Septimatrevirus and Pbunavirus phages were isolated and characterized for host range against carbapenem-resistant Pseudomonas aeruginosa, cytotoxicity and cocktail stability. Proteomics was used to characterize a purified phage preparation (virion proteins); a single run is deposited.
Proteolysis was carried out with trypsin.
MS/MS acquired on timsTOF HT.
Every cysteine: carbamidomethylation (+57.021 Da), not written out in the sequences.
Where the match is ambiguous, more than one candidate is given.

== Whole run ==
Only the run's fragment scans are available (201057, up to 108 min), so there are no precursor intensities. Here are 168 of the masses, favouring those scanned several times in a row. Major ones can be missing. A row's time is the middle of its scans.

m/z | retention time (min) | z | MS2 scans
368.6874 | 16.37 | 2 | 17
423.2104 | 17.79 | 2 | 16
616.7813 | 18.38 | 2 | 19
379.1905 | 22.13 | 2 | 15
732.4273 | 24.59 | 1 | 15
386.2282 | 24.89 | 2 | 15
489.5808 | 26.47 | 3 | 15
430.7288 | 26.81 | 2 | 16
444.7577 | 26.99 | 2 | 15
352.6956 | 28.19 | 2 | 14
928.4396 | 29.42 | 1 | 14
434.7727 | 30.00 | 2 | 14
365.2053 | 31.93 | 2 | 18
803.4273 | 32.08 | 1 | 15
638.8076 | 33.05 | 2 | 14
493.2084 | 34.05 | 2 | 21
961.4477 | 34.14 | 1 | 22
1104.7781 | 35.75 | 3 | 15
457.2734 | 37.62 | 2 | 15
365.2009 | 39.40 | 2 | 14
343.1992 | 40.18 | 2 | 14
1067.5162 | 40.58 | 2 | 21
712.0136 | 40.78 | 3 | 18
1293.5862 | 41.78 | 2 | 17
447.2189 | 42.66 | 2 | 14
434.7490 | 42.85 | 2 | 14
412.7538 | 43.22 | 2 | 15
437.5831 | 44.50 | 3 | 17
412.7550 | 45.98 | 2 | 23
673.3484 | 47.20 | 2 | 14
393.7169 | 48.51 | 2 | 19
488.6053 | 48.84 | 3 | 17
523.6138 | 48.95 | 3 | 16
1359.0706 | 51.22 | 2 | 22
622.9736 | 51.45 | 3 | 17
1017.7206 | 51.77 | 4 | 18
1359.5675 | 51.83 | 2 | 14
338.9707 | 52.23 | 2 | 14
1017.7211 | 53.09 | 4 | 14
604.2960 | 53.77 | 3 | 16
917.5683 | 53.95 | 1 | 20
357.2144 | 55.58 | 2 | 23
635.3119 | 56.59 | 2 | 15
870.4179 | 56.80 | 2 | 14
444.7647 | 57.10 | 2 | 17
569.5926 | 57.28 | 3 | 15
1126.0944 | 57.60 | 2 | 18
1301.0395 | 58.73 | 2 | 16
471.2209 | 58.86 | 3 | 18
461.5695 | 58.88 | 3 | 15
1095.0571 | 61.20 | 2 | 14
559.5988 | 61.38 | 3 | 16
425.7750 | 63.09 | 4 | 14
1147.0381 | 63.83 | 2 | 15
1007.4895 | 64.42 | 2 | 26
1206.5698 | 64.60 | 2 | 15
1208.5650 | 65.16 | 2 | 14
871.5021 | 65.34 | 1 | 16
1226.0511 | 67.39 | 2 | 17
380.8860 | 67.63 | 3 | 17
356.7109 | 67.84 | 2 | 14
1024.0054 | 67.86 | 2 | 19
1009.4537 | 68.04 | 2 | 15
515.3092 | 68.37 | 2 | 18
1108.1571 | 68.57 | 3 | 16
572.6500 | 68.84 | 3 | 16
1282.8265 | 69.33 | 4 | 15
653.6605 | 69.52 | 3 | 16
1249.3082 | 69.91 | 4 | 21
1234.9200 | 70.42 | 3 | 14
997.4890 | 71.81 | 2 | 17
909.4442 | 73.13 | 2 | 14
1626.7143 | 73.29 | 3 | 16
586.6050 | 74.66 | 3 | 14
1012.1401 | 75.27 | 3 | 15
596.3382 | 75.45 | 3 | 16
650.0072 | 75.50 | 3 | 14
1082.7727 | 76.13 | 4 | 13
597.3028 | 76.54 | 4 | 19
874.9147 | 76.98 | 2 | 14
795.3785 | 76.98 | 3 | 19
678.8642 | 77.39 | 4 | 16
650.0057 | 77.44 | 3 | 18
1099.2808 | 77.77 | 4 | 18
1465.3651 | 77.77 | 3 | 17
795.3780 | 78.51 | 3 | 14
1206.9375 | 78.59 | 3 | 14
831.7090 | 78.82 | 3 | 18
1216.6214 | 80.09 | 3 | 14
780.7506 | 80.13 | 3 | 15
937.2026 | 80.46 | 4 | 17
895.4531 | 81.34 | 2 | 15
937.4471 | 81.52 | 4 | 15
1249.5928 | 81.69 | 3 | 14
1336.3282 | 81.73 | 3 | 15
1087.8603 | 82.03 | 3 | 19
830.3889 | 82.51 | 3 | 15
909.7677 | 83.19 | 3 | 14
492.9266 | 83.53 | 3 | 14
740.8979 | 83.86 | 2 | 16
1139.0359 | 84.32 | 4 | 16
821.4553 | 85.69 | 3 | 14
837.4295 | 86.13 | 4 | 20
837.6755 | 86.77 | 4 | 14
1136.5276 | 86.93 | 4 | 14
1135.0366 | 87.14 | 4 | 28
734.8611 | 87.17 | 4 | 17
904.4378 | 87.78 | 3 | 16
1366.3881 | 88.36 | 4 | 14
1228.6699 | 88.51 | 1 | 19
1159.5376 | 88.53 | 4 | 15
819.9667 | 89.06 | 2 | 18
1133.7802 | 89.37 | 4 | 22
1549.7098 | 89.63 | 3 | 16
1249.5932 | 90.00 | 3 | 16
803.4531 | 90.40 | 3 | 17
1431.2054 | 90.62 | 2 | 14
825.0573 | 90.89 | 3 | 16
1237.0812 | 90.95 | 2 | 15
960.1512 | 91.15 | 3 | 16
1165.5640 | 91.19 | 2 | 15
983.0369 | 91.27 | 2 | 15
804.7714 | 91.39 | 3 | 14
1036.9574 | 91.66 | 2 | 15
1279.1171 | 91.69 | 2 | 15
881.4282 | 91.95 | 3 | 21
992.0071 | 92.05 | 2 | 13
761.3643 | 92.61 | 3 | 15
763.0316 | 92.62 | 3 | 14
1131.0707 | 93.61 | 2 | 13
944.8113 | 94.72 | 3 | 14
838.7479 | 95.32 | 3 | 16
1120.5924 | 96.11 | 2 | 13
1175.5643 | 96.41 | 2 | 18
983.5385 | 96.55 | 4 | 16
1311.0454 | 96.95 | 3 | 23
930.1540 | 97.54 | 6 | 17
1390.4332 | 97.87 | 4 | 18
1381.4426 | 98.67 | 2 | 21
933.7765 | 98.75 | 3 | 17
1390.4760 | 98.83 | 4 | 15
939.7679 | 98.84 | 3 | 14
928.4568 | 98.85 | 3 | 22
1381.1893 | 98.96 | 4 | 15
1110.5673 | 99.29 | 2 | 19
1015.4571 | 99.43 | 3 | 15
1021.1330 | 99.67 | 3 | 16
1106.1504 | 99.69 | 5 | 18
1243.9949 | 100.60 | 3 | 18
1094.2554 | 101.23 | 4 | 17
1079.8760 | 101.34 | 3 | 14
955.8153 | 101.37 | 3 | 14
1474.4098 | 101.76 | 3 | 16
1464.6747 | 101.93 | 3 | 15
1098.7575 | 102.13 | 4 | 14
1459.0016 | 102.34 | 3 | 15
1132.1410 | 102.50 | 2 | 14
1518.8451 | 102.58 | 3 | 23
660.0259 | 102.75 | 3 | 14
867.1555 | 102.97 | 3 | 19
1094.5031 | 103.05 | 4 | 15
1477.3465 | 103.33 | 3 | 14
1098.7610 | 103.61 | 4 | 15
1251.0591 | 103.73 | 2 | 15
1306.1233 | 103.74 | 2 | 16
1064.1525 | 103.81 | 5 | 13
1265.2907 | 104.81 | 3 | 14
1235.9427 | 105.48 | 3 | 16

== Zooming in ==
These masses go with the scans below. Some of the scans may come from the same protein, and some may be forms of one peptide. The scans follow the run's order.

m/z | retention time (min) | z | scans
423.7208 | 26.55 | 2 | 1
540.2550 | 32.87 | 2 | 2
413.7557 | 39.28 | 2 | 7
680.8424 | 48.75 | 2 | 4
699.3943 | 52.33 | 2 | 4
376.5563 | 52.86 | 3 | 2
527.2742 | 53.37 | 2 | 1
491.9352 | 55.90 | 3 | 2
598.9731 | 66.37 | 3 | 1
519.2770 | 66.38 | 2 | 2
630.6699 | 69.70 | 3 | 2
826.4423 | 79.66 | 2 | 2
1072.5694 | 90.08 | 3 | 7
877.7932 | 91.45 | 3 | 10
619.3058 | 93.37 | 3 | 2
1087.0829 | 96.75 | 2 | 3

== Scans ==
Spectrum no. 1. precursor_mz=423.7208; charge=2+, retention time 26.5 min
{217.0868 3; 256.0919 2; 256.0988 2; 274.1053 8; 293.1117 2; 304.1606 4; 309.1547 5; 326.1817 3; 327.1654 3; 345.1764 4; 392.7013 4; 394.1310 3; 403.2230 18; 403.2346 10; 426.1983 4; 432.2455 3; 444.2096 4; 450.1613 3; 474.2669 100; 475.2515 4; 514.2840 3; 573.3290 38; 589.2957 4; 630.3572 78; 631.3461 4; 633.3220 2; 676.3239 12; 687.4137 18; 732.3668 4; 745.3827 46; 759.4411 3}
Proposed peptide: TDGVAVER [0.99]
Peak assignments:
{217.0868 3 [?]; 256.0919 2 [b3-H2O]; 256.0988 2 [?]; 274.1053 8 [b3]; 293.1117 2 [?]; 304.1606 4 [y2]; 309.1547 5 [?]; 326.1817 3 [?]; 327.1654 3 [?]; 345.1764 4 [?]; 392.7013 4 [?]; 394.1310 3 [?]; 403.2230 18 [?]; 403.2346 10 [y3]; 426.1983 4 [b5-H2O]; 432.2455 3 [?]; 444.2096 4 [b5]; 450.1613 3 [?]; 474.2669 100 [y4]; 475.2515 4 [?]; 514.2840 3 [?]; 573.3290 38 [y5]; 589.2957 4 [?]; 630.3572 78 [y6]; 631.3461 4 [?]; 633.3220 2 [?]; 676.3239 12 [?]; 687.4137 18 [?]; 732.3668 4 [?]; 745.3827 46 [y7]; 759.4411 3 [?]}

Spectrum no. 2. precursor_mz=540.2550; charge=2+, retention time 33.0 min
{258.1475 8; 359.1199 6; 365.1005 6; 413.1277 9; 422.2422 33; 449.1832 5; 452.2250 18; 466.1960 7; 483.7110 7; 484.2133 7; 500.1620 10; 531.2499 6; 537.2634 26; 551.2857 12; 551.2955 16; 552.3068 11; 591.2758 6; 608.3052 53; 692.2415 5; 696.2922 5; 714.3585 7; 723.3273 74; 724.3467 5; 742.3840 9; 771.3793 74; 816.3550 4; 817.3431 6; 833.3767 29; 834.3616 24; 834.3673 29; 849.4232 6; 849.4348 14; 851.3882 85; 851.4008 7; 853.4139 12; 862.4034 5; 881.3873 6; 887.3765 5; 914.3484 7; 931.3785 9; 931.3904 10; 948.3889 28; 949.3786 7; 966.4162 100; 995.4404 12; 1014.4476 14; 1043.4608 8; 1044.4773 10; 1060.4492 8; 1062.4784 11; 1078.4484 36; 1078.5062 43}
Proposed peptide: LDQDADFQK [0.99]
Peak assignments:
{258.1475 8 [y2-NH3]; 359.1199 6 [int. DQD]; 365.1005 6 [?]; 413.1277 9 [?]; 422.2422 33 [y3]; 449.1832 5 [?]; 452.2250 18 [?]; 466.1960 7 [?]; 483.7110 7 [y8(2+)]; 484.2133 7 [y8(2+) isotope]; 500.1620 10 [?]; 531.2499 6 [precursor-H2O(2+)]; 537.2634 26 [y4]; 551.2857 12 [?]; 551.2955 16 [?]; 552.3068 11 [?]; 591.2758 6 [y5-NH3]; 608.3052 53 [y5]; 692.2415 5 [?]; 696.2922 5 [?]; 714.3585 7 [?]; 723.3273 74 [y6]; 724.3467 5 [?]; 742.3840 9 [?]; 771.3793 74 [?]; 816.3550 4 [?]; 817.3431 6 [?]; 833.3767 29 [y7-H2O]; 834.3616 24 [y7-NH3]; 834.3673 29 [?]; 849.4232 6 [?]; 849.4348 14 [?]; 851.3882 85 [y7]; 851.4008 7 [?]; 853.4139 12 [?]; 862.4034 5 [?]; 881.3873 6 [?]; 887.3765 5 [?]; 914.3484 7 [?]; 931.3785 9 [?]; 931.3904 10 [?]; 948.3889 28 [y8-H2O]; 949.3786 7 [y8-NH3]; 966.4162 100 [y8]; 995.4404 12 [?]; 1014.4476 14 [?]; 1043.4608 8 [?]; 1044.4773 10 [?]; 1060.4492 8 [?]; 1062.4784 11 [?]; 1078.4484 36 [?]; 1078.5062 43 [?]}

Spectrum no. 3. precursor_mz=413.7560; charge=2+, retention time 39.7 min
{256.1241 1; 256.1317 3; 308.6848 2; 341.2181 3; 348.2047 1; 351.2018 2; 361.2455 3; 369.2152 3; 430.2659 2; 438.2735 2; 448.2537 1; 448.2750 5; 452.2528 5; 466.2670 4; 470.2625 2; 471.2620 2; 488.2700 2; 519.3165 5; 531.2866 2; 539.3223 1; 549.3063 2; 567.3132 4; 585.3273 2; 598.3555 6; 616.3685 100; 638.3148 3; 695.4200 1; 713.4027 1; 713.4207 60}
Proposed peptide: LPPASLTK [0.99]
Peak assignments:
{256.1241 1 [?]; 256.1317 3 [int. PAS]; 308.6848 2 [y6(2+)]; 341.2181 3 [?]; 348.2047 1 [y7-H2O(2+)]; 351.2018 2 [?]; 361.2455 3 [y3]; 369.2152 3 [int. PASL]; 430.2659 2 [y4-H2O]; 438.2735 2 [a5]; 448.2537 1 [b5-H2O]; 448.2750 5 [y4]; 452.2528 5 [?]; 466.2670 4 [b5]; 470.2625 2 [int. PASLT]; 471.2620 2 [?]; 488.2700 2 [?]; 519.3165 5 [y5]; 531.2866 2 [?]; 539.3223 1 [?]; 549.3063 2 [?]; 567.3132 4 [int. PPASLT]; 585.3273 2 [?]; 598.3555 6 [y6-H2O]; 616.3685 100 [y6]; 638.3148 3 [?]; 695.4200 1 [?]; 713.4027 1 [?]; 713.4207 60 [y7]}

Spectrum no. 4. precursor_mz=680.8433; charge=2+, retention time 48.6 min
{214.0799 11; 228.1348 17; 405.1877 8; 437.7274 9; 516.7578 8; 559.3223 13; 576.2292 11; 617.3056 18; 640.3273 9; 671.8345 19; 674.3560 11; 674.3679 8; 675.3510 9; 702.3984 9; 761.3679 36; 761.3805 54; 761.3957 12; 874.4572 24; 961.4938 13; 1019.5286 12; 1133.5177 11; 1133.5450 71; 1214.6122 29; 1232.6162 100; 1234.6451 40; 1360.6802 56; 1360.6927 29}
Proposed peptide: GAVDGSLSDEAALR [0.99]
Peak assignments:
{214.0799 11 [?]; 228.1348 17 [b3]; 405.1877 8 [?]; 437.7274 9 [?]; 516.7578 8 [?]; 559.3223 13 [y5]; 576.2292 11 [?]; 617.3056 18 [?]; 640.3273 9 [?]; 671.8345 19 [precursor-H2O(2+)]; 674.3560 11 [y6]; 674.3679 8 [?]; 675.3510 9 [?]; 702.3984 9 [?]; 761.3679 36 [?]; 761.3805 54 [y7]; 761.3957 12 [?]; 874.4572 24 [y8]; 961.4938 13 [y9]; 1019.5286 12 [?]; 1133.5177 11 [?]; 1133.5450 71 [y11]; 1214.6122 29 [y12-H2O]; 1232.6162 100 [y12]; 1234.6451 40 [?]; 1360.6802 56 [precursor]; 1360.6927 29 [?]}

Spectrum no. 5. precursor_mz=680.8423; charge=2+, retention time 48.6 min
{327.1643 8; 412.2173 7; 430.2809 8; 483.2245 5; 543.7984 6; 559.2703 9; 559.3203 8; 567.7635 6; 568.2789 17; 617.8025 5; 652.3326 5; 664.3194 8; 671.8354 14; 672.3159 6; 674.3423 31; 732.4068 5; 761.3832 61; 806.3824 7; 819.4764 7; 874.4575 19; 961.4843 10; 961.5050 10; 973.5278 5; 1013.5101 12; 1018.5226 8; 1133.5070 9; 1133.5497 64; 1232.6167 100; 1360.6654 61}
The same precursor as scan 4 and at about the same time. Recurring here: that scan's y5, y6, y7, y8, y9, y11 and y12.
Proposed peptide: GAVDGSLSDEAALR [0.99]
Peak assignments:
{327.1643 8 [?]; 412.2173 7 [?]; 430.2809 8 [y4]; 483.2245 5 [?]; 543.7984 6 [?]; 559.2703 9 [?]; 559.3203 8 [y5]; 567.7635 6 [?]; 568.2789 17 [?]; 617.8025 5 [?]; 652.3326 5 [y13(2+)]; 664.3194 8 [?]; 671.8354 14 [precursor-H2O(2+)]; 672.3159 6 [?]; 674.3423 31 [y6]; 732.4068 5 [?]; 761.3832 61 [y7]; 806.3824 7 [?]; 819.4764 7 [?]; 874.4575 19 [y8]; 961.4843 10 [?]; 961.5050 10 [y9]; 973.5278 5 [?]; 1013.5101 12 [?]; 1018.5226 8 [y10]; 1133.5070 9 [?]; 1133.5497 64 [y11]; 1232.6167 100 [y12]; 1360.6654 61 [?]}

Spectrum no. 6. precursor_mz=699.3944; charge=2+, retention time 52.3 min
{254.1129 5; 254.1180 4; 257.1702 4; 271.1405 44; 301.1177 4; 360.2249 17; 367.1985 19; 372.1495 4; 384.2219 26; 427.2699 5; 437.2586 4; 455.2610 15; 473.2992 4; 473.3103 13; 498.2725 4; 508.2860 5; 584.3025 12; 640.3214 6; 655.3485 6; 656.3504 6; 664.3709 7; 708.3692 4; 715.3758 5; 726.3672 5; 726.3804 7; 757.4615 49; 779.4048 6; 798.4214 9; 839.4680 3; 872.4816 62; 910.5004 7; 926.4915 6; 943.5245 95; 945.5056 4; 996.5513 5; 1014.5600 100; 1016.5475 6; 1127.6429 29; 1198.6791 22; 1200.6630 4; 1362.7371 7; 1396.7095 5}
Proposed peptide: AQALAADGQVLAAAK [0.99]
Peak assignments:
{254.1129 5 [b3-NH3]; 254.1180 4 [?]; 257.1702 4 [?]; 271.1405 44 [b3]; 301.1177 4 [?]; 360.2249 17 [y4]; 367.1985 19 [b4-NH3]; 372.1495 4 [int. ADGQ]; 384.2219 26 [b4]; 427.2699 5 [a5]; 437.2586 4 [?]; 455.2610 15 [b5]; 473.2992 4 [?]; 473.3103 13 [y5]; 498.2725 4 [?]; 508.2860 5 [b6-H2O]; 584.3025 12 [?]; 640.3214 6 [?]; 655.3485 6 [?]; 656.3504 6 [?]; 664.3709 7 [?]; 708.3692 4 [?]; 715.3758 5 [?]; 726.3672 5 [?]; 726.3804 7 [?]; 757.4615 49 [y8]; 779.4048 6 [?]; 798.4214 9 [?]; 839.4680 3 [?]; 872.4816 62 [y9]; 910.5004 7 [?]; 926.4915 6 [y10-NH3]; 943.5245 95 [y10]; 945.5056 4 [?]; 996.5513 5 [y11-H2O]; 1014.5600 100 [y11]; 1016.5475 6 [?]; 1127.6429 29 [y12]; 1198.6791 22 [y13]; 1200.6630 4 [?]; 1362.7371 7 [?]; 1396.7095 5 [?]}

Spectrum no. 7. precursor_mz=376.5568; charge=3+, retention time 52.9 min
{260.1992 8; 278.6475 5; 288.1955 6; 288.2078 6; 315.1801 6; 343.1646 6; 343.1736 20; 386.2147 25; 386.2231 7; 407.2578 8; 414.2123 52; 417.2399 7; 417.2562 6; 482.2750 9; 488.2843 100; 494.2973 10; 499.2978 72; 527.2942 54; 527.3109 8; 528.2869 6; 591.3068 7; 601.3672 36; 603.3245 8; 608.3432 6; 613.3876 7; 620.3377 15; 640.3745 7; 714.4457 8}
Proposed peptide: RGEALIAELR [0.99]
Peak assignments:
{260.1992 8 [?]; 278.6475 5 [?]; 288.1955 6 [?]; 288.2078 6 [y2]; 315.1801 6 [a3]; 343.1646 6 [?]; 343.1736 20 [b3]; 386.2147 25 [a4]; 386.2231 7 [?]; 407.2578 8 [?]; 414.2123 52 [b4]; 417.2399 7 [y3]; 417.2562 6 [?]; 482.2750 9 [?]; 488.2843 100 [y4]; 494.2973 10 [?]; 499.2978 72 [a5]; 527.2942 54 [b5]; 527.3109 8 [?]; 528.2869 6 [?]; 591.3068 7 [?]; 601.3672 36 [y5]; 603.3245 8 [?]; 608.3432 6 [?]; 613.3876 7 [?]; 620.3377 15 [?]; 640.3745 7 [b6]; 714.4457 8 [y6]}

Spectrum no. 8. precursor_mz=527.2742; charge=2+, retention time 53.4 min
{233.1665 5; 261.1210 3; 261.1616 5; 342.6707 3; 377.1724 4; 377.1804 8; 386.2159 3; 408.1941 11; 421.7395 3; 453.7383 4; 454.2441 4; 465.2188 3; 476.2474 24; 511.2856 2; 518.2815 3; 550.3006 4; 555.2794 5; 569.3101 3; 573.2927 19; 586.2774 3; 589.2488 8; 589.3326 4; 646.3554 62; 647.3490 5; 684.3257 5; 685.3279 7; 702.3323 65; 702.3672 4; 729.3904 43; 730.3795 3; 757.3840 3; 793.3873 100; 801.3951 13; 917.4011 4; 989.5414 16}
Proposed peptide: FIM(+15.99)GLVSDR [0.99]
Peak assignments:
{233.1665 5 [a2]; 261.1210 3 [?]; 261.1616 5 [b2]; 342.6707 3 [?]; 377.1724 4 [?]; 377.1804 8 [y3]; 386.2159 3 [?]; 408.1941 11 [b3]; 421.7395 3 [y8-CH4SO(2+)]; 453.7383 4 [y8(2+)]; 454.2441 4 [y8(2+) isotope]; 465.2188 3 [b4]; 476.2474 24 [y4]; 511.2856 2 [?]; 518.2815 3 [?]; 550.3006 4 [?]; 555.2794 5 [?]; 569.3101 3 [?]; 573.2927 19 [?]; 586.2774 3 [?]; 589.2488 8 [?]; 589.3326 4 [y5]; 646.3554 62 [y6]; 647.3490 5 [?]; 684.3257 5 [?]; 685.3279 7 [?]; 702.3323 65 [?]; 702.3672 4 [?]; 729.3904 43 [y7-CH4SO]; 730.3795 3 [?]; 757.3840 3 [?]; 793.3873 100 [y7]; 801.3951 13 [?]; 917.4011 4 [?]; 989.5414 16 [?]}

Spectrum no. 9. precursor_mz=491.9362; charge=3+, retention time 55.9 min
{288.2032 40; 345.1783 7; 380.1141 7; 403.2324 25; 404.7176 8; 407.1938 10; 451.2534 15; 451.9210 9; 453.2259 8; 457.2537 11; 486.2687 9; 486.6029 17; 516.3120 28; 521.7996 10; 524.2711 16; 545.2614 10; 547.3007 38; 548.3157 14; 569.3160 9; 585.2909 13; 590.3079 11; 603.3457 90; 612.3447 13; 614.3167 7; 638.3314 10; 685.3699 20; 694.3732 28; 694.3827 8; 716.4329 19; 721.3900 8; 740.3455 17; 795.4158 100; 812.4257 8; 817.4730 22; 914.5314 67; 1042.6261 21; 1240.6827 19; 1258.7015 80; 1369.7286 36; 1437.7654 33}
Proposed peptide: SQTDKPTLSLDLR [0.99]
Peak assignments:
{288.2032 40 [y2]; 345.1783 7 [int. TDK]; 380.1141 7 [?]; 403.2324 25 [y3]; 404.7176 8 [?]; 407.1938 10 [?]; 451.2534 15 [?]; 451.9210 9 [?]; 453.2259 8 [?]; 457.2537 11 [?]; 486.2687 9 [?]; 486.6029 17 [?]; 516.3120 28 [y4]; 521.7996 10 [?]; 524.2711 16 [?]; 545.2614 10 [?]; 547.3007 38 [?]; 548.3157 14 [?]; 569.3160 9 [?]; 585.2909 13 [b11-NH3(2+)]; 590.3079 11 [?]; 603.3457 90 [y5]; 612.3447 13 [?]; 614.3167 7 [?]; 638.3314 10 [?]; 685.3699 20 [y12-NH3(2+)]; 694.3732 28 [?]; 694.3827 8 [?]; 716.4329 19 [y6]; 721.3900 8 [?]; 740.3455 17 [?]; 795.4158 100 [?]; 812.4257 8 [?]; 817.4730 22 [y7]; 914.5314 67 [y8]; 1042.6261 21 [y9]; 1240.6827 19 [y11-H2O]; 1258.7015 80 [y11]; 1369.7286 36 [y12-NH3]; 1437.7654 33 [?]}

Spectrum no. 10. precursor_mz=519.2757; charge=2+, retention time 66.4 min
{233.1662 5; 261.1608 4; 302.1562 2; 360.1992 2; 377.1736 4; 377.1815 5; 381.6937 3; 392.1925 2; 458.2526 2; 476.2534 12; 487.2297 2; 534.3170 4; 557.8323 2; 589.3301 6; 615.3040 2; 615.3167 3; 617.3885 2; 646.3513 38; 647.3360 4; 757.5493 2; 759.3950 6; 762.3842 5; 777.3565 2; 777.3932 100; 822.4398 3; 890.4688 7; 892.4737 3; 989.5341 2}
Relative to scan 8, this peptide measures about 16.00 Da lighter. Recurring here: that scan's b2, y3, y4, y5 and y6. Moved by the same mass: that scan's b3 to 392.1925, y7 to 777.3932.
Proposed peptide: FIMGLVSDR [0.99]
Peak assignments:
{233.1662 5 [a2]; 261.1608 4 [b2]; 302.1562 2 [int. IMG]; 360.1992 2 [?]; 377.1736 4 [?]; 377.1815 5 [y3]; 381.6937 3 [?]; 392.1925 2 [b3]; 458.2526 2 [?]; 476.2534 12 [y4]; 487.2297 2 [?]; 534.3170 4 [?]; 557.8323 2 [?]; 589.3301 6 [y5]; 615.3040 2 [?]; 615.3167 3 [?]; 617.3885 2 [?]; 646.3513 38 [y6]; 647.3360 4 [?]; 757.5493 2 [?]; 759.3950 6 [y7-H2O]; 762.3842 5 [?]; 777.3565 2 [?]; 777.3932 100 [y7]; 822.4398 3 [?]; 890.4688 7 [y8]; 892.4737 3 [?]; 989.5341 2 [?]}

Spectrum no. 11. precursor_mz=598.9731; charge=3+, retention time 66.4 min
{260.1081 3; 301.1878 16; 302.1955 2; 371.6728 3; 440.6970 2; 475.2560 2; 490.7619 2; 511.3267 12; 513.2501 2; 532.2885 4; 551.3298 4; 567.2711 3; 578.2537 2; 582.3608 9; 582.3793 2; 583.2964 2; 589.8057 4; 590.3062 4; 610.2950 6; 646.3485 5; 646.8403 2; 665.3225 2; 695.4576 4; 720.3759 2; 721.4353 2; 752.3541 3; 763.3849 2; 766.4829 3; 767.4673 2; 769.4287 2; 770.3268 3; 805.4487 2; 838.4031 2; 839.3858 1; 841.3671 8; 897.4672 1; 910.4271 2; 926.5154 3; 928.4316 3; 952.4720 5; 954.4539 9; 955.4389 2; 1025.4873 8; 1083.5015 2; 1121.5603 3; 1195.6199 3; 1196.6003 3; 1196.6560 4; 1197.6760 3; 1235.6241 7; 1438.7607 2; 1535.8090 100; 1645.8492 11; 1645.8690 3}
Proposed peptide: MQPFIDHCALAPLPGK [0.99]
Peak assignments:
{260.1081 3 [b2]; 301.1878 16 [y3]; 302.1955 2 [?]; 371.6728 3 [?]; 440.6970 2 [?]; 475.2560 2 [?]; 490.7619 2 [?]; 511.3267 12 [y5]; 513.2501 2 [int. FIDH]; 532.2885 4 [y10(2+)]; 551.3298 4 [?]; 567.2711 3 [?]; 578.2537 2 [?]; 582.3608 9 [y6]; 582.3793 2 [?]; 583.2964 2 [?]; 589.8057 4 [y11(2+)]; 590.3062 4 [y11(2+) isotope]; 610.2950 6 [?]; 646.3485 5 [y12(2+)]; 646.8403 2 [?]; 665.3225 2 [?]; 695.4576 4 [y7]; 720.3759 2 [?]; 721.4353 2 [?]; 752.3541 3 [?]; 763.3849 2 [?]; 766.4829 3 [y8]; 767.4673 2 [?]; 769.4287 2 [?]; 770.3268 3 [int. PFIDHC]; 805.4487 2 [?]; 838.4031 2 [?]; 839.3858 1 [?]; 841.3671 8 [?]; 897.4672 1 [?]; 910.4271 2 [?]; 926.5154 3 [y9]; 928.4316 3 [?]; 952.4720 5 [?]; 954.4539 9 [?]; 955.4389 2 [?]; 1025.4873 8 [?]; 1083.5015 2 [?]; 1121.5603 3 [?]; 1195.6199 3 [?]; 1196.6003 3 [?]; 1196.6560 4 [?]; 1197.6760 3 [?]; 1235.6241 7 [?]; 1438.7607 2 [y13]; 1535.8090 100 [y14]; 1645.8492 11 [y15-H2O]; 1645.8690 3 [?]}

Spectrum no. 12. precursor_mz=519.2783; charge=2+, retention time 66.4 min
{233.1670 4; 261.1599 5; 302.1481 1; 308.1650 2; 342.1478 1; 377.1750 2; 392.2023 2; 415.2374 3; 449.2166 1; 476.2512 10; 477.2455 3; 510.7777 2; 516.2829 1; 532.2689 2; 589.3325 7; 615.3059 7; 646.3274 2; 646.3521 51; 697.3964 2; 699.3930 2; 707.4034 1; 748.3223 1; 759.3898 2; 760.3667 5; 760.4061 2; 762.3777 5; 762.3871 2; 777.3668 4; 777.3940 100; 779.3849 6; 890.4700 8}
Same precursor as scan 10 and at about the same time. Shared peaks include that scan's b2, b3, y3, y4, y5, y6, y7 and y8.
Proposed peptide: FIMGLVSDR [0.99]
Peak assignments:
{233.1670 4 [a2]; 261.1599 5 [b2]; 302.1481 1 [?]; 308.1650 2 [?]; 342.1478 1 [?]; 377.1750 2 [y3]; 392.2023 2 [b3]; 415.2374 3 [int. IMGL]; 449.2166 1 [b4]; 476.2512 10 [y4]; 477.2455 3 [?]; 510.7777 2 [?]; 516.2829 1 [?]; 532.2689 2 [?]; 589.3325 7 [y5]; 615.3059 7 [?]; 646.3274 2 [?]; 646.3521 51 [y6]; 697.3964 2 [?]; 699.3930 2 [?]; 707.4034 1 [?]; 748.3223 1 [?]; 759.3898 2 [y7-H2O]; 760.3667 5 [y7-NH3]; 760.4061 2 [?]; 762.3777 5 [?]; 762.3871 2 [?]; 777.3668 4 [?]; 777.3940 100 [y7]; 779.3849 6 [?]; 890.4700 8 [y8]}

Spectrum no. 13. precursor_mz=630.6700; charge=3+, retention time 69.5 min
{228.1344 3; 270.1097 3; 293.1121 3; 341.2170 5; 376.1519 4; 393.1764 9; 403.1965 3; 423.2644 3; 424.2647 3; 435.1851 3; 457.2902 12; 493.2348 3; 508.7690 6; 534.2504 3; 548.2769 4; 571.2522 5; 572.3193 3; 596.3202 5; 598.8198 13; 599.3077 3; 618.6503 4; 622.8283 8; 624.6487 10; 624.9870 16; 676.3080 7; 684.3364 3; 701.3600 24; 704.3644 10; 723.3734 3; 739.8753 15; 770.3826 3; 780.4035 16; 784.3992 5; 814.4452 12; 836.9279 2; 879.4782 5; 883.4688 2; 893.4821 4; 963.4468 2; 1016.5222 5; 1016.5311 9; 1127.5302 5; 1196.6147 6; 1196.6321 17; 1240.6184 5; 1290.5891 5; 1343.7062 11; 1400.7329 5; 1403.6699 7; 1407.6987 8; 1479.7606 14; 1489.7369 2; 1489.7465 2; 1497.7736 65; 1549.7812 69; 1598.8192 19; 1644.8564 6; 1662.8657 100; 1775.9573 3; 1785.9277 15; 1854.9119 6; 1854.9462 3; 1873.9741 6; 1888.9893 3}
Proposed peptide: NLLAAYEVHVGHYYLK [0.99]
Peak assignments:
{228.1344 3 [b2]; 270.1097 3 [?]; 293.1121 3 [int. YE]; 341.2170 5 [b3]; 376.1519 4 [?]; 393.1764 9 [?]; 403.1965 3 [?]; 423.2644 3 [y3]; 424.2647 3 [?]; 435.1851 3 [int. AAYE]; 457.2902 12 [?]; 493.2348 3 [?]; 508.7690 6 [y8(2+)]; 534.2504 3 [?]; 548.2769 4 [?]; 571.2522 5 [?]; 572.3193 3 [?]; 596.3202 5 [?]; 598.8198 13 [?]; 599.3077 3 [?]; 618.6503 4 [?]; 622.8283 8 [y10(2+)]; 624.6487 10 [?]; 624.9870 16 [precursor-NH3(3+)]; 676.3080 7 [?]; 684.3364 3 [?]; 701.3600 24 [?]; 704.3644 10 [y11(2+)]; 723.3734 3 [y5]; 739.8753 15 [y12(2+)]; 770.3826 3 [?]; 780.4035 16 [y6]; 784.3992 5 [?]; 814.4452 12 [?]; 836.9279 2 [?]; 879.4782 5 [y7]; 883.4688 2 [?]; 893.4821 4 [?]; 963.4468 2 [?]; 1016.5222 5 [?]; 1016.5311 9 [y8]; 1127.5302 5 [?]; 1196.6147 6 [?]; 1196.6321 17 [?]; 1240.6184 5 [?]; 1290.5891 5 [?]; 1343.7062 11 [?]; 1400.7329 5 [?]; 1403.6699 7 [?]; 1407.6987 8 [y11]; 1479.7606 14 [?]; 1489.7369 2 [?]; 1489.7465 2 [?]; 1497.7736 65 [?]; 1549.7812 69 [y13]; 1598.8192 19 [?]; 1644.8564 6 [y14-H2O]; 1662.8657 100 [y14]; 1775.9573 3 [y15]; 1785.9277 15 [?]; 1854.9119 6 [?]; 1854.9462 3 [?]; 1873.9741 6 [?]; 1888.9893 3 [?]}
Probably mixed in: QYTPGFPGDLIEDGPKR, charge 3, m/z 630.65; its peaks: b3 393.1764, y4 457.2902, y5 572.3193, y6 701.3600, y7 814.4452, y11 1196.6321, y14 1497.7736, y15 1598.8192

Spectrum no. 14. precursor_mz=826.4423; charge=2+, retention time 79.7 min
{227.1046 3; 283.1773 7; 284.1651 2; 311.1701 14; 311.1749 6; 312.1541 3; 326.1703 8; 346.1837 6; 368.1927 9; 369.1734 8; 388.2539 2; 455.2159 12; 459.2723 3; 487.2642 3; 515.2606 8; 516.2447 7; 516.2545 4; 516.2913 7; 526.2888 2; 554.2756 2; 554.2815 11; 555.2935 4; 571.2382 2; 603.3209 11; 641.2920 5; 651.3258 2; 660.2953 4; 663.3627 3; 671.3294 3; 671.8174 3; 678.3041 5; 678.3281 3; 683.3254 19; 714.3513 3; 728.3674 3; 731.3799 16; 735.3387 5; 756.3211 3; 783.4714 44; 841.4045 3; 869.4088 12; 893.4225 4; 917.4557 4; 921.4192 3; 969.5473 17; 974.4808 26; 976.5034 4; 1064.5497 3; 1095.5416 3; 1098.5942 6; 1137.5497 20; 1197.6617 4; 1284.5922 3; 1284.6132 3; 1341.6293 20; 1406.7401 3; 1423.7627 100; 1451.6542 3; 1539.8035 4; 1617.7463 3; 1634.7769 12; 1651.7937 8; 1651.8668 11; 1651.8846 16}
Proposed peptide: LDPEVEWPANLQIK [0.99]
Peak assignments:
{227.1046 3 [int. PE]; 283.1773 7 [?]; 284.1651 2 [?]; 311.1701 14 [?]; 311.1749 6 [?]; 312.1541 3 [?]; 326.1703 8 [b3]; 346.1837 6 [?]; 368.1927 9 [?]; 369.1734 8 [?]; 388.2539 2 [y3]; 455.2159 12 [b4]; 459.2723 3 [?]; 487.2642 3 [?]; 515.2606 8 [?]; 516.2447 7 [?]; 516.2545 4 [?]; 516.2913 7 [?]; 526.2888 2 [a5]; 554.2756 2 [?]; 554.2815 11 [b5]; 555.2935 4 [?]; 571.2382 2 [?]; 603.3209 11 [?]; 641.2920 5 [int. PEVEW]; 651.3258 2 [?]; 660.2953 4 [?]; 663.3627 3 [?]; 671.3294 3 [?]; 671.8174 3 [?]; 678.3041 5 [?]; 678.3281 3 [?]; 683.3254 19 [b6]; 714.3513 3 [?]; 728.3674 3 [?]; 731.3799 16 [?]; 735.3387 5 [?]; 756.3211 3 [?]; 783.4714 44 [y7]; 841.4045 3 [a7]; 869.4088 12 [b7]; 893.4225 4 [?]; 917.4557 4 [?]; 921.4192 3 [?]; 969.5473 17 [y8]; 974.4808 26 [?]; 976.5034 4 [?]; 1064.5497 3 [?]; 1095.5416 3 [?]; 1098.5942 6 [y9]; 1137.5497 20 [?]; 1197.6617 4 [y10]; 1284.5922 3 [?]; 1284.6132 3 [?]; 1341.6293 20 [?]; 1406.7401 3 [y12-NH3]; 1423.7627 100 [y12]; 1451.6542 3 [?]; 1539.8035 4 [?]; 1617.7463 3 [?]; 1634.7769 12 [?]; 1651.7937 8 [?]; 1651.8668 11 [precursor]; 1651.8846 16 [?]}

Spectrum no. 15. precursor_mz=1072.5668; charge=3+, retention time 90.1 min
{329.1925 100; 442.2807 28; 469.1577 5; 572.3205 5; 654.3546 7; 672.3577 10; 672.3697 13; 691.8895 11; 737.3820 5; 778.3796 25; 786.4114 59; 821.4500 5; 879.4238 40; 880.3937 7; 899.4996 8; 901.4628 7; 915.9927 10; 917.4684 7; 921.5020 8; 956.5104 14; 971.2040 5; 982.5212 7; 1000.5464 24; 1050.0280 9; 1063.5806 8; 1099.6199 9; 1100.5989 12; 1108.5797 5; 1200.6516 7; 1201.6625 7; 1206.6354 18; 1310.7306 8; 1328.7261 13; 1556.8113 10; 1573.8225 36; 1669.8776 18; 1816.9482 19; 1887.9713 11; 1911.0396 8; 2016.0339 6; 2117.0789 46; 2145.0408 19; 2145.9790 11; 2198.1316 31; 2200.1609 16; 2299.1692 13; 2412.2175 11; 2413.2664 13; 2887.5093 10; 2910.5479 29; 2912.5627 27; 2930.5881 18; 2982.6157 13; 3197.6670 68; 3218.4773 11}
Proposed peptide: SEAPPPAQTPEVGIVTLEAQTVTLNTELPGR [0.90]
Peak assignments:
{329.1925 100 [y3]; 442.2807 28 [y4]; 469.1577 5 [?]; 572.3205 5 [?]; 654.3546 7 [y6-H2O]; 672.3577 10 [?]; 672.3697 13 [y6]; 691.8895 11 [?]; 737.3820 5 [?]; 778.3796 25 [b8]; 786.4114 59 [y7]; 821.4500 5 [y15(2+)]; 879.4238 40 [b9]; 880.3937 7 [?]; 899.4996 8 [y8]; 901.4628 7 [?]; 915.9927 10 [?]; 917.4684 7 [?]; 921.5020 8 [y17(2+)]; 956.5104 14 [?]; 971.2040 5 [?]; 982.5212 7 [y9-H2O]; 1000.5464 24 [y9]; 1050.0280 9 [?]; 1063.5806 8 [?]; 1099.6199 9 [y10]; 1100.5989 12 [?]; 1108.5797 5 [?]; 1200.6516 7 [y11]; 1201.6625 7 [y11 isotope]; 1206.6354 18 [?]; 1310.7306 8 [y12-H2O]; 1328.7261 13 [y12]; 1556.8113 10 [b16-H2O]; 1573.8225 36 [?]; 1669.8776 18 [b17-H2O]; 1816.9482 19 [b18]; 1887.9713 11 [b19]; 1911.0396 8 [?]; 2016.0339 6 [b20]; 2117.0789 46 [b21]; 2145.0408 19 [?]; 2145.9790 11 [?]; 2198.1316 31 [b22-H2O]; 2200.1609 16 [?]; 2299.1692 13 [b23-H2O]; 2412.2175 11 [?]; 2413.2664 13 [b24-NH3]; 2887.5093 10 [b28]; 2910.5479 29 [y28-H2O]; 2912.5627 27 [?]; 2930.5881 18 [?]; 2982.6157 13 [y29-NH3]; 3197.6670 68 [?]; 3218.4773 11 [?]}

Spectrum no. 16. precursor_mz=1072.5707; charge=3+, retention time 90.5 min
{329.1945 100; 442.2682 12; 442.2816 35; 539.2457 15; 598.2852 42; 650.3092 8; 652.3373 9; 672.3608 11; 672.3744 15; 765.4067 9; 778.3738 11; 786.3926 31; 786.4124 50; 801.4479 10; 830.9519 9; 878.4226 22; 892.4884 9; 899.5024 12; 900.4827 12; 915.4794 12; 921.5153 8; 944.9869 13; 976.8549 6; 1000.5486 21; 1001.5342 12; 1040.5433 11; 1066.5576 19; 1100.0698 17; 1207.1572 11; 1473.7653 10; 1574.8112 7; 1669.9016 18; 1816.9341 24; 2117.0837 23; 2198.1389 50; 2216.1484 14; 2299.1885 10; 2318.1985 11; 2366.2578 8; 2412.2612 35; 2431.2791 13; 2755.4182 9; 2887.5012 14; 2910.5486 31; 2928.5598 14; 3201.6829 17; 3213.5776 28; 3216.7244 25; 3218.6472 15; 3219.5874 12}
The same precursor as scan 15 and at about the same time. Recurring here: that scan's b28, y3, y4, y6, y7, y8, y9 and y17(2+).
Proposed peptide: SEAPPPAQTPEVGIVTLEAQTVTLNTELPGR [0.90]
Peak assignments:
{329.1945 100 [y3]; 442.2682 12 [?]; 442.2816 35 [y4]; 539.2457 15 [?]; 598.2852 42 [?]; 650.3092 8 [b7]; 652.3373 9 [?]; 672.3608 11 [y6]; 672.3744 15 [?]; 765.4067 9 [?]; 778.3738 11 [b8]; 786.3926 31 [?]; 786.4124 50 [y7]; 801.4479 10 [?]; 830.9519 9 [?]; 878.4226 22 [?]; 892.4884 9 [?]; 899.5024 12 [y8]; 900.4827 12 [?]; 915.4794 12 [?]; 921.5153 8 [y17(2+)]; 944.9869 13 [?]; 976.8549 6 [?]; 1000.5486 21 [y9]; 1001.5342 12 [?]; 1040.5433 11 [?]; 1066.5576 19 [precursor-H2O(3+)]; 1100.0698 17 [?]; 1207.1572 11 [?]; 1473.7653 10 [b15]; 1574.8112 7 [b16]; 1669.9016 18 [b17-H2O]; 1816.9341 24 [b18]; 2117.0837 23 [b21]; 2198.1389 50 [b22-H2O]; 2216.1484 14 [b22]; 2299.1885 10 [b23-H2O]; 2318.1985 11 [?]; 2366.2578 8 [?]; 2412.2612 35 [b24-H2O]; 2431.2791 13 [?]; 2755.4182 9 [?]; 2887.5012 14 [b28]; 2910.5486 31 [y28-H2O]; 2928.5598 14 [y28]; 3201.6829 17 [?]; 3213.5776 28 [?]; 3216.7244 25 [?]; 3218.6472 15 [?]; 3219.5874 12 [?]}

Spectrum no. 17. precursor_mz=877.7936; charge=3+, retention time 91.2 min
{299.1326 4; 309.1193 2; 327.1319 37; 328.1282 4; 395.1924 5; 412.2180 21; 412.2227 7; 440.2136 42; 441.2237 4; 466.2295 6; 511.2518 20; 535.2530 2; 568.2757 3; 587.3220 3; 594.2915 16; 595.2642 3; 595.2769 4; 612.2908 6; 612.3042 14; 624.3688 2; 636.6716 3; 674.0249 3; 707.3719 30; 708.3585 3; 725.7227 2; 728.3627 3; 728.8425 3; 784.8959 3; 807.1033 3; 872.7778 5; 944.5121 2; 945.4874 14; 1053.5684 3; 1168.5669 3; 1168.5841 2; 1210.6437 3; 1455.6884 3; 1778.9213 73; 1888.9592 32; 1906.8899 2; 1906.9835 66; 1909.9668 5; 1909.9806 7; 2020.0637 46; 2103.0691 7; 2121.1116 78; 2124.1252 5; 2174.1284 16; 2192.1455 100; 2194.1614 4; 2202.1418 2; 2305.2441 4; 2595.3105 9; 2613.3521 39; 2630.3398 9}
Proposed peptide: no reliable match

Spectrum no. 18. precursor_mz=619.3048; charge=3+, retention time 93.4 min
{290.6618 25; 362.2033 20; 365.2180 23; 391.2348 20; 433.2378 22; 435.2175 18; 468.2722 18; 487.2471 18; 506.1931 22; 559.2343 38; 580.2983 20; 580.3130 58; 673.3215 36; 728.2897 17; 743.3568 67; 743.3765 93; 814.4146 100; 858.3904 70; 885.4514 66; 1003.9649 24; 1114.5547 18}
Proposed peptide: LSDQDLADIAAYFASQK [0.99]
Peak assignments:
{290.6618 25 [y5(2+)]; 362.2033 20 [y3]; 365.2180 23 [?]; 391.2348 20 [?]; 433.2378 22 [y4]; 435.2175 18 [?]; 468.2722 18 [?]; 487.2471 18 [?]; 506.1931 22 [?]; 559.2343 38 [b5]; 580.2983 20 [?]; 580.3130 58 [y5]; 673.3215 36 [?]; 728.2897 17 [?]; 743.3568 67 [b7]; 743.3765 93 [y6]; 814.4146 100 [y7]; 858.3904 70 [b8]; 885.4514 66 [y8]; 1003.9649 24 [?]; 1114.5547 18 [?]}

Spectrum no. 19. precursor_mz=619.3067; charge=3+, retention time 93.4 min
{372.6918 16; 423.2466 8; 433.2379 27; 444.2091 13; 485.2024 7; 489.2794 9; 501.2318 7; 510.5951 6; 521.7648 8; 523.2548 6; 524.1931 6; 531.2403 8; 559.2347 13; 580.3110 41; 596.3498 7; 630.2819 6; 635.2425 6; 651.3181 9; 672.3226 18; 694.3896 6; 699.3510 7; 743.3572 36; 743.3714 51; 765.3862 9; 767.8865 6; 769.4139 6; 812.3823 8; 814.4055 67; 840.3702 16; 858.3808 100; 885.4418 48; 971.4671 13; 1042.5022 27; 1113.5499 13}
The same precursor as scan 18 and at about the same time. The peaks in common include scan 18's b5, b7, b8, y4, y5, y6, y7 and y8.
Proposed peptide: LSDQDLADIAAYFASQK [0.99]
Peak assignments:
{372.6918 16 [?]; 423.2466 8 [?]; 433.2379 27 [y4]; 444.2091 13 [b4]; 485.2024 7 [?]; 489.2794 9 [?]; 501.2318 7 [?]; 510.5951 6 [?]; 521.7648 8 [?]; 523.2548 6 [?]; 524.1931 6 [?]; 531.2403 8 [a5]; 559.2347 13 [b5]; 580.3110 41 [y5]; 596.3498 7 [?]; 630.2819 6 [?]; 635.2425 6 [?]; 651.3181 9 [?]; 672.3226 18 [b6]; 694.3896 6 [?]; 699.3510 7 [?]; 743.3572 36 [b7]; 743.3714 51 [y6]; 765.3862 9 [?]; 767.8865 6 [?]; 769.4139 6 [?]; 812.3823 8 [?]; 814.4055 67 [y7]; 840.3702 16 [b8-H2O]; 858.3808 100 [b8]; 885.4418 48 [y8]; 971.4671 13 [b9]; 1042.5022 27 [b10]; 1113.5499 13 [b11]}

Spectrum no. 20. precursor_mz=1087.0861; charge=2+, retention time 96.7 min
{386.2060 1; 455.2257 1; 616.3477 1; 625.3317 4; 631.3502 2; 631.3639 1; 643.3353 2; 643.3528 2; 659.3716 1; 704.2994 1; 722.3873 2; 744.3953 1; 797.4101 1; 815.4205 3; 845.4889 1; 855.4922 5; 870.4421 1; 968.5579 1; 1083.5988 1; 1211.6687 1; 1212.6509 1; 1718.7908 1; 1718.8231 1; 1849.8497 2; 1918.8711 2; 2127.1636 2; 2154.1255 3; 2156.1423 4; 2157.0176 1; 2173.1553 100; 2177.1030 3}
Proposed peptide: VGSASAGLTAFQDLPVELIER [0.90]
Peak assignments:
{386.2060 1 [?]; 455.2257 1 [b6-H2O]; 616.3477 1 [?]; 625.3317 4 [b8-H2O]; 631.3502 2 [?]; 631.3639 1 [?]; 643.3353 2 [b8]; 643.3528 2 [?]; 659.3716 1 [y5]; 704.2994 1 [?]; 722.3873 2 [?]; 744.3953 1 [b9]; 797.4101 1 [b10-H2O]; 815.4205 3 [b10]; 845.4889 1 [?]; 855.4922 5 [y7]; 870.4421 1 [?]; 968.5579 1 [?]; 1083.5988 1 [y9]; 1211.6687 1 [y10]; 1212.6509 1 [?]; 1718.7908 1 [?]; 1718.8231 1 [?]; 1849.8497 2 [?]; 1918.8711 2 [?]; 2127.1636 2 [?]; 2154.1255 3 [?]; 2156.1423 4 [?]; 2157.0176 1 [?]; 2173.1553 100 [precursor]; 2177.1030 3 [?]}

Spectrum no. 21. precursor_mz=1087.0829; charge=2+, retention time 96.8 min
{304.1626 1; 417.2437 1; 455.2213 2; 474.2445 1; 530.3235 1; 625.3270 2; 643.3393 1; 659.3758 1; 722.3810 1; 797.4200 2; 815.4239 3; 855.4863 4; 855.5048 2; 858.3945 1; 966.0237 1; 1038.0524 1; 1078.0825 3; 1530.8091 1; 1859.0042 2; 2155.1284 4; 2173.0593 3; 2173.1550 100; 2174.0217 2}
The same precursor as scan 20 and at about the same time. Recurring here: that scan's b8, b10, y5 and y7.
Proposed peptide: VGSASAGLTAFQDLPVELIER [0.90]
Peak assignments:
{304.1626 1 [y2]; 417.2437 1 [y3]; 455.2213 2 [b6-H2O]; 474.2445 1 [?]; 530.3235 1 [y4]; 625.3270 2 [b8-H2O]; 643.3393 1 [b8]; 659.3758 1 [y5]; 722.3810 1 [?]; 797.4200 2 [b10-H2O]; 815.4239 3 [b10]; 855.4863 4 [y7]; 855.5048 2 [?]; 858.3945 1 [?]; 966.0237 1 [?]; 1038.0524 1 [?]; 1078.0825 3 [precursor-H2O(2+)]; 1530.8091 1 [y13]; 1859.0042 2 [y17]; 2155.1284 4 [?]; 2173.0593 3 [?]; 2173.1550 100 [precursor]; 2174.0217 2 [?]}

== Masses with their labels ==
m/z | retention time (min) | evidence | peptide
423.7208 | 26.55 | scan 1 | TDGVAVER
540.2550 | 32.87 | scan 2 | LDQDADFQK
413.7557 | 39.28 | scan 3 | LPPASLTK
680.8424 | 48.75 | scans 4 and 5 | GAVDGSLSDEAALR
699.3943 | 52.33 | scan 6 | AQALAADGQVLAAAK
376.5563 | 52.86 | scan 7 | RGEALIAELR
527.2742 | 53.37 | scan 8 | FIM(+15.99)GLVSDR
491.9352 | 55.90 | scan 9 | SQTDKPTLSLDLR
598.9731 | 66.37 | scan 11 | MQPFIDHCALAPLPGK
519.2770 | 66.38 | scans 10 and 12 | FIMGLVSDR
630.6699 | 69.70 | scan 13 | NLLAAYEVHVGHYYLK
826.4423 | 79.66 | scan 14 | LDPEVEWPANLQIK
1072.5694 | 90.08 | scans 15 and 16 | SEAPPPAQTPEVGIVTLEAQTVTLNTELPGR
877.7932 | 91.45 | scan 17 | unassigned
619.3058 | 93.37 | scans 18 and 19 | LSDQDLADIAAYFASQK
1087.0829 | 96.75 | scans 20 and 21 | VGSASAGLTAFQDLPVELIER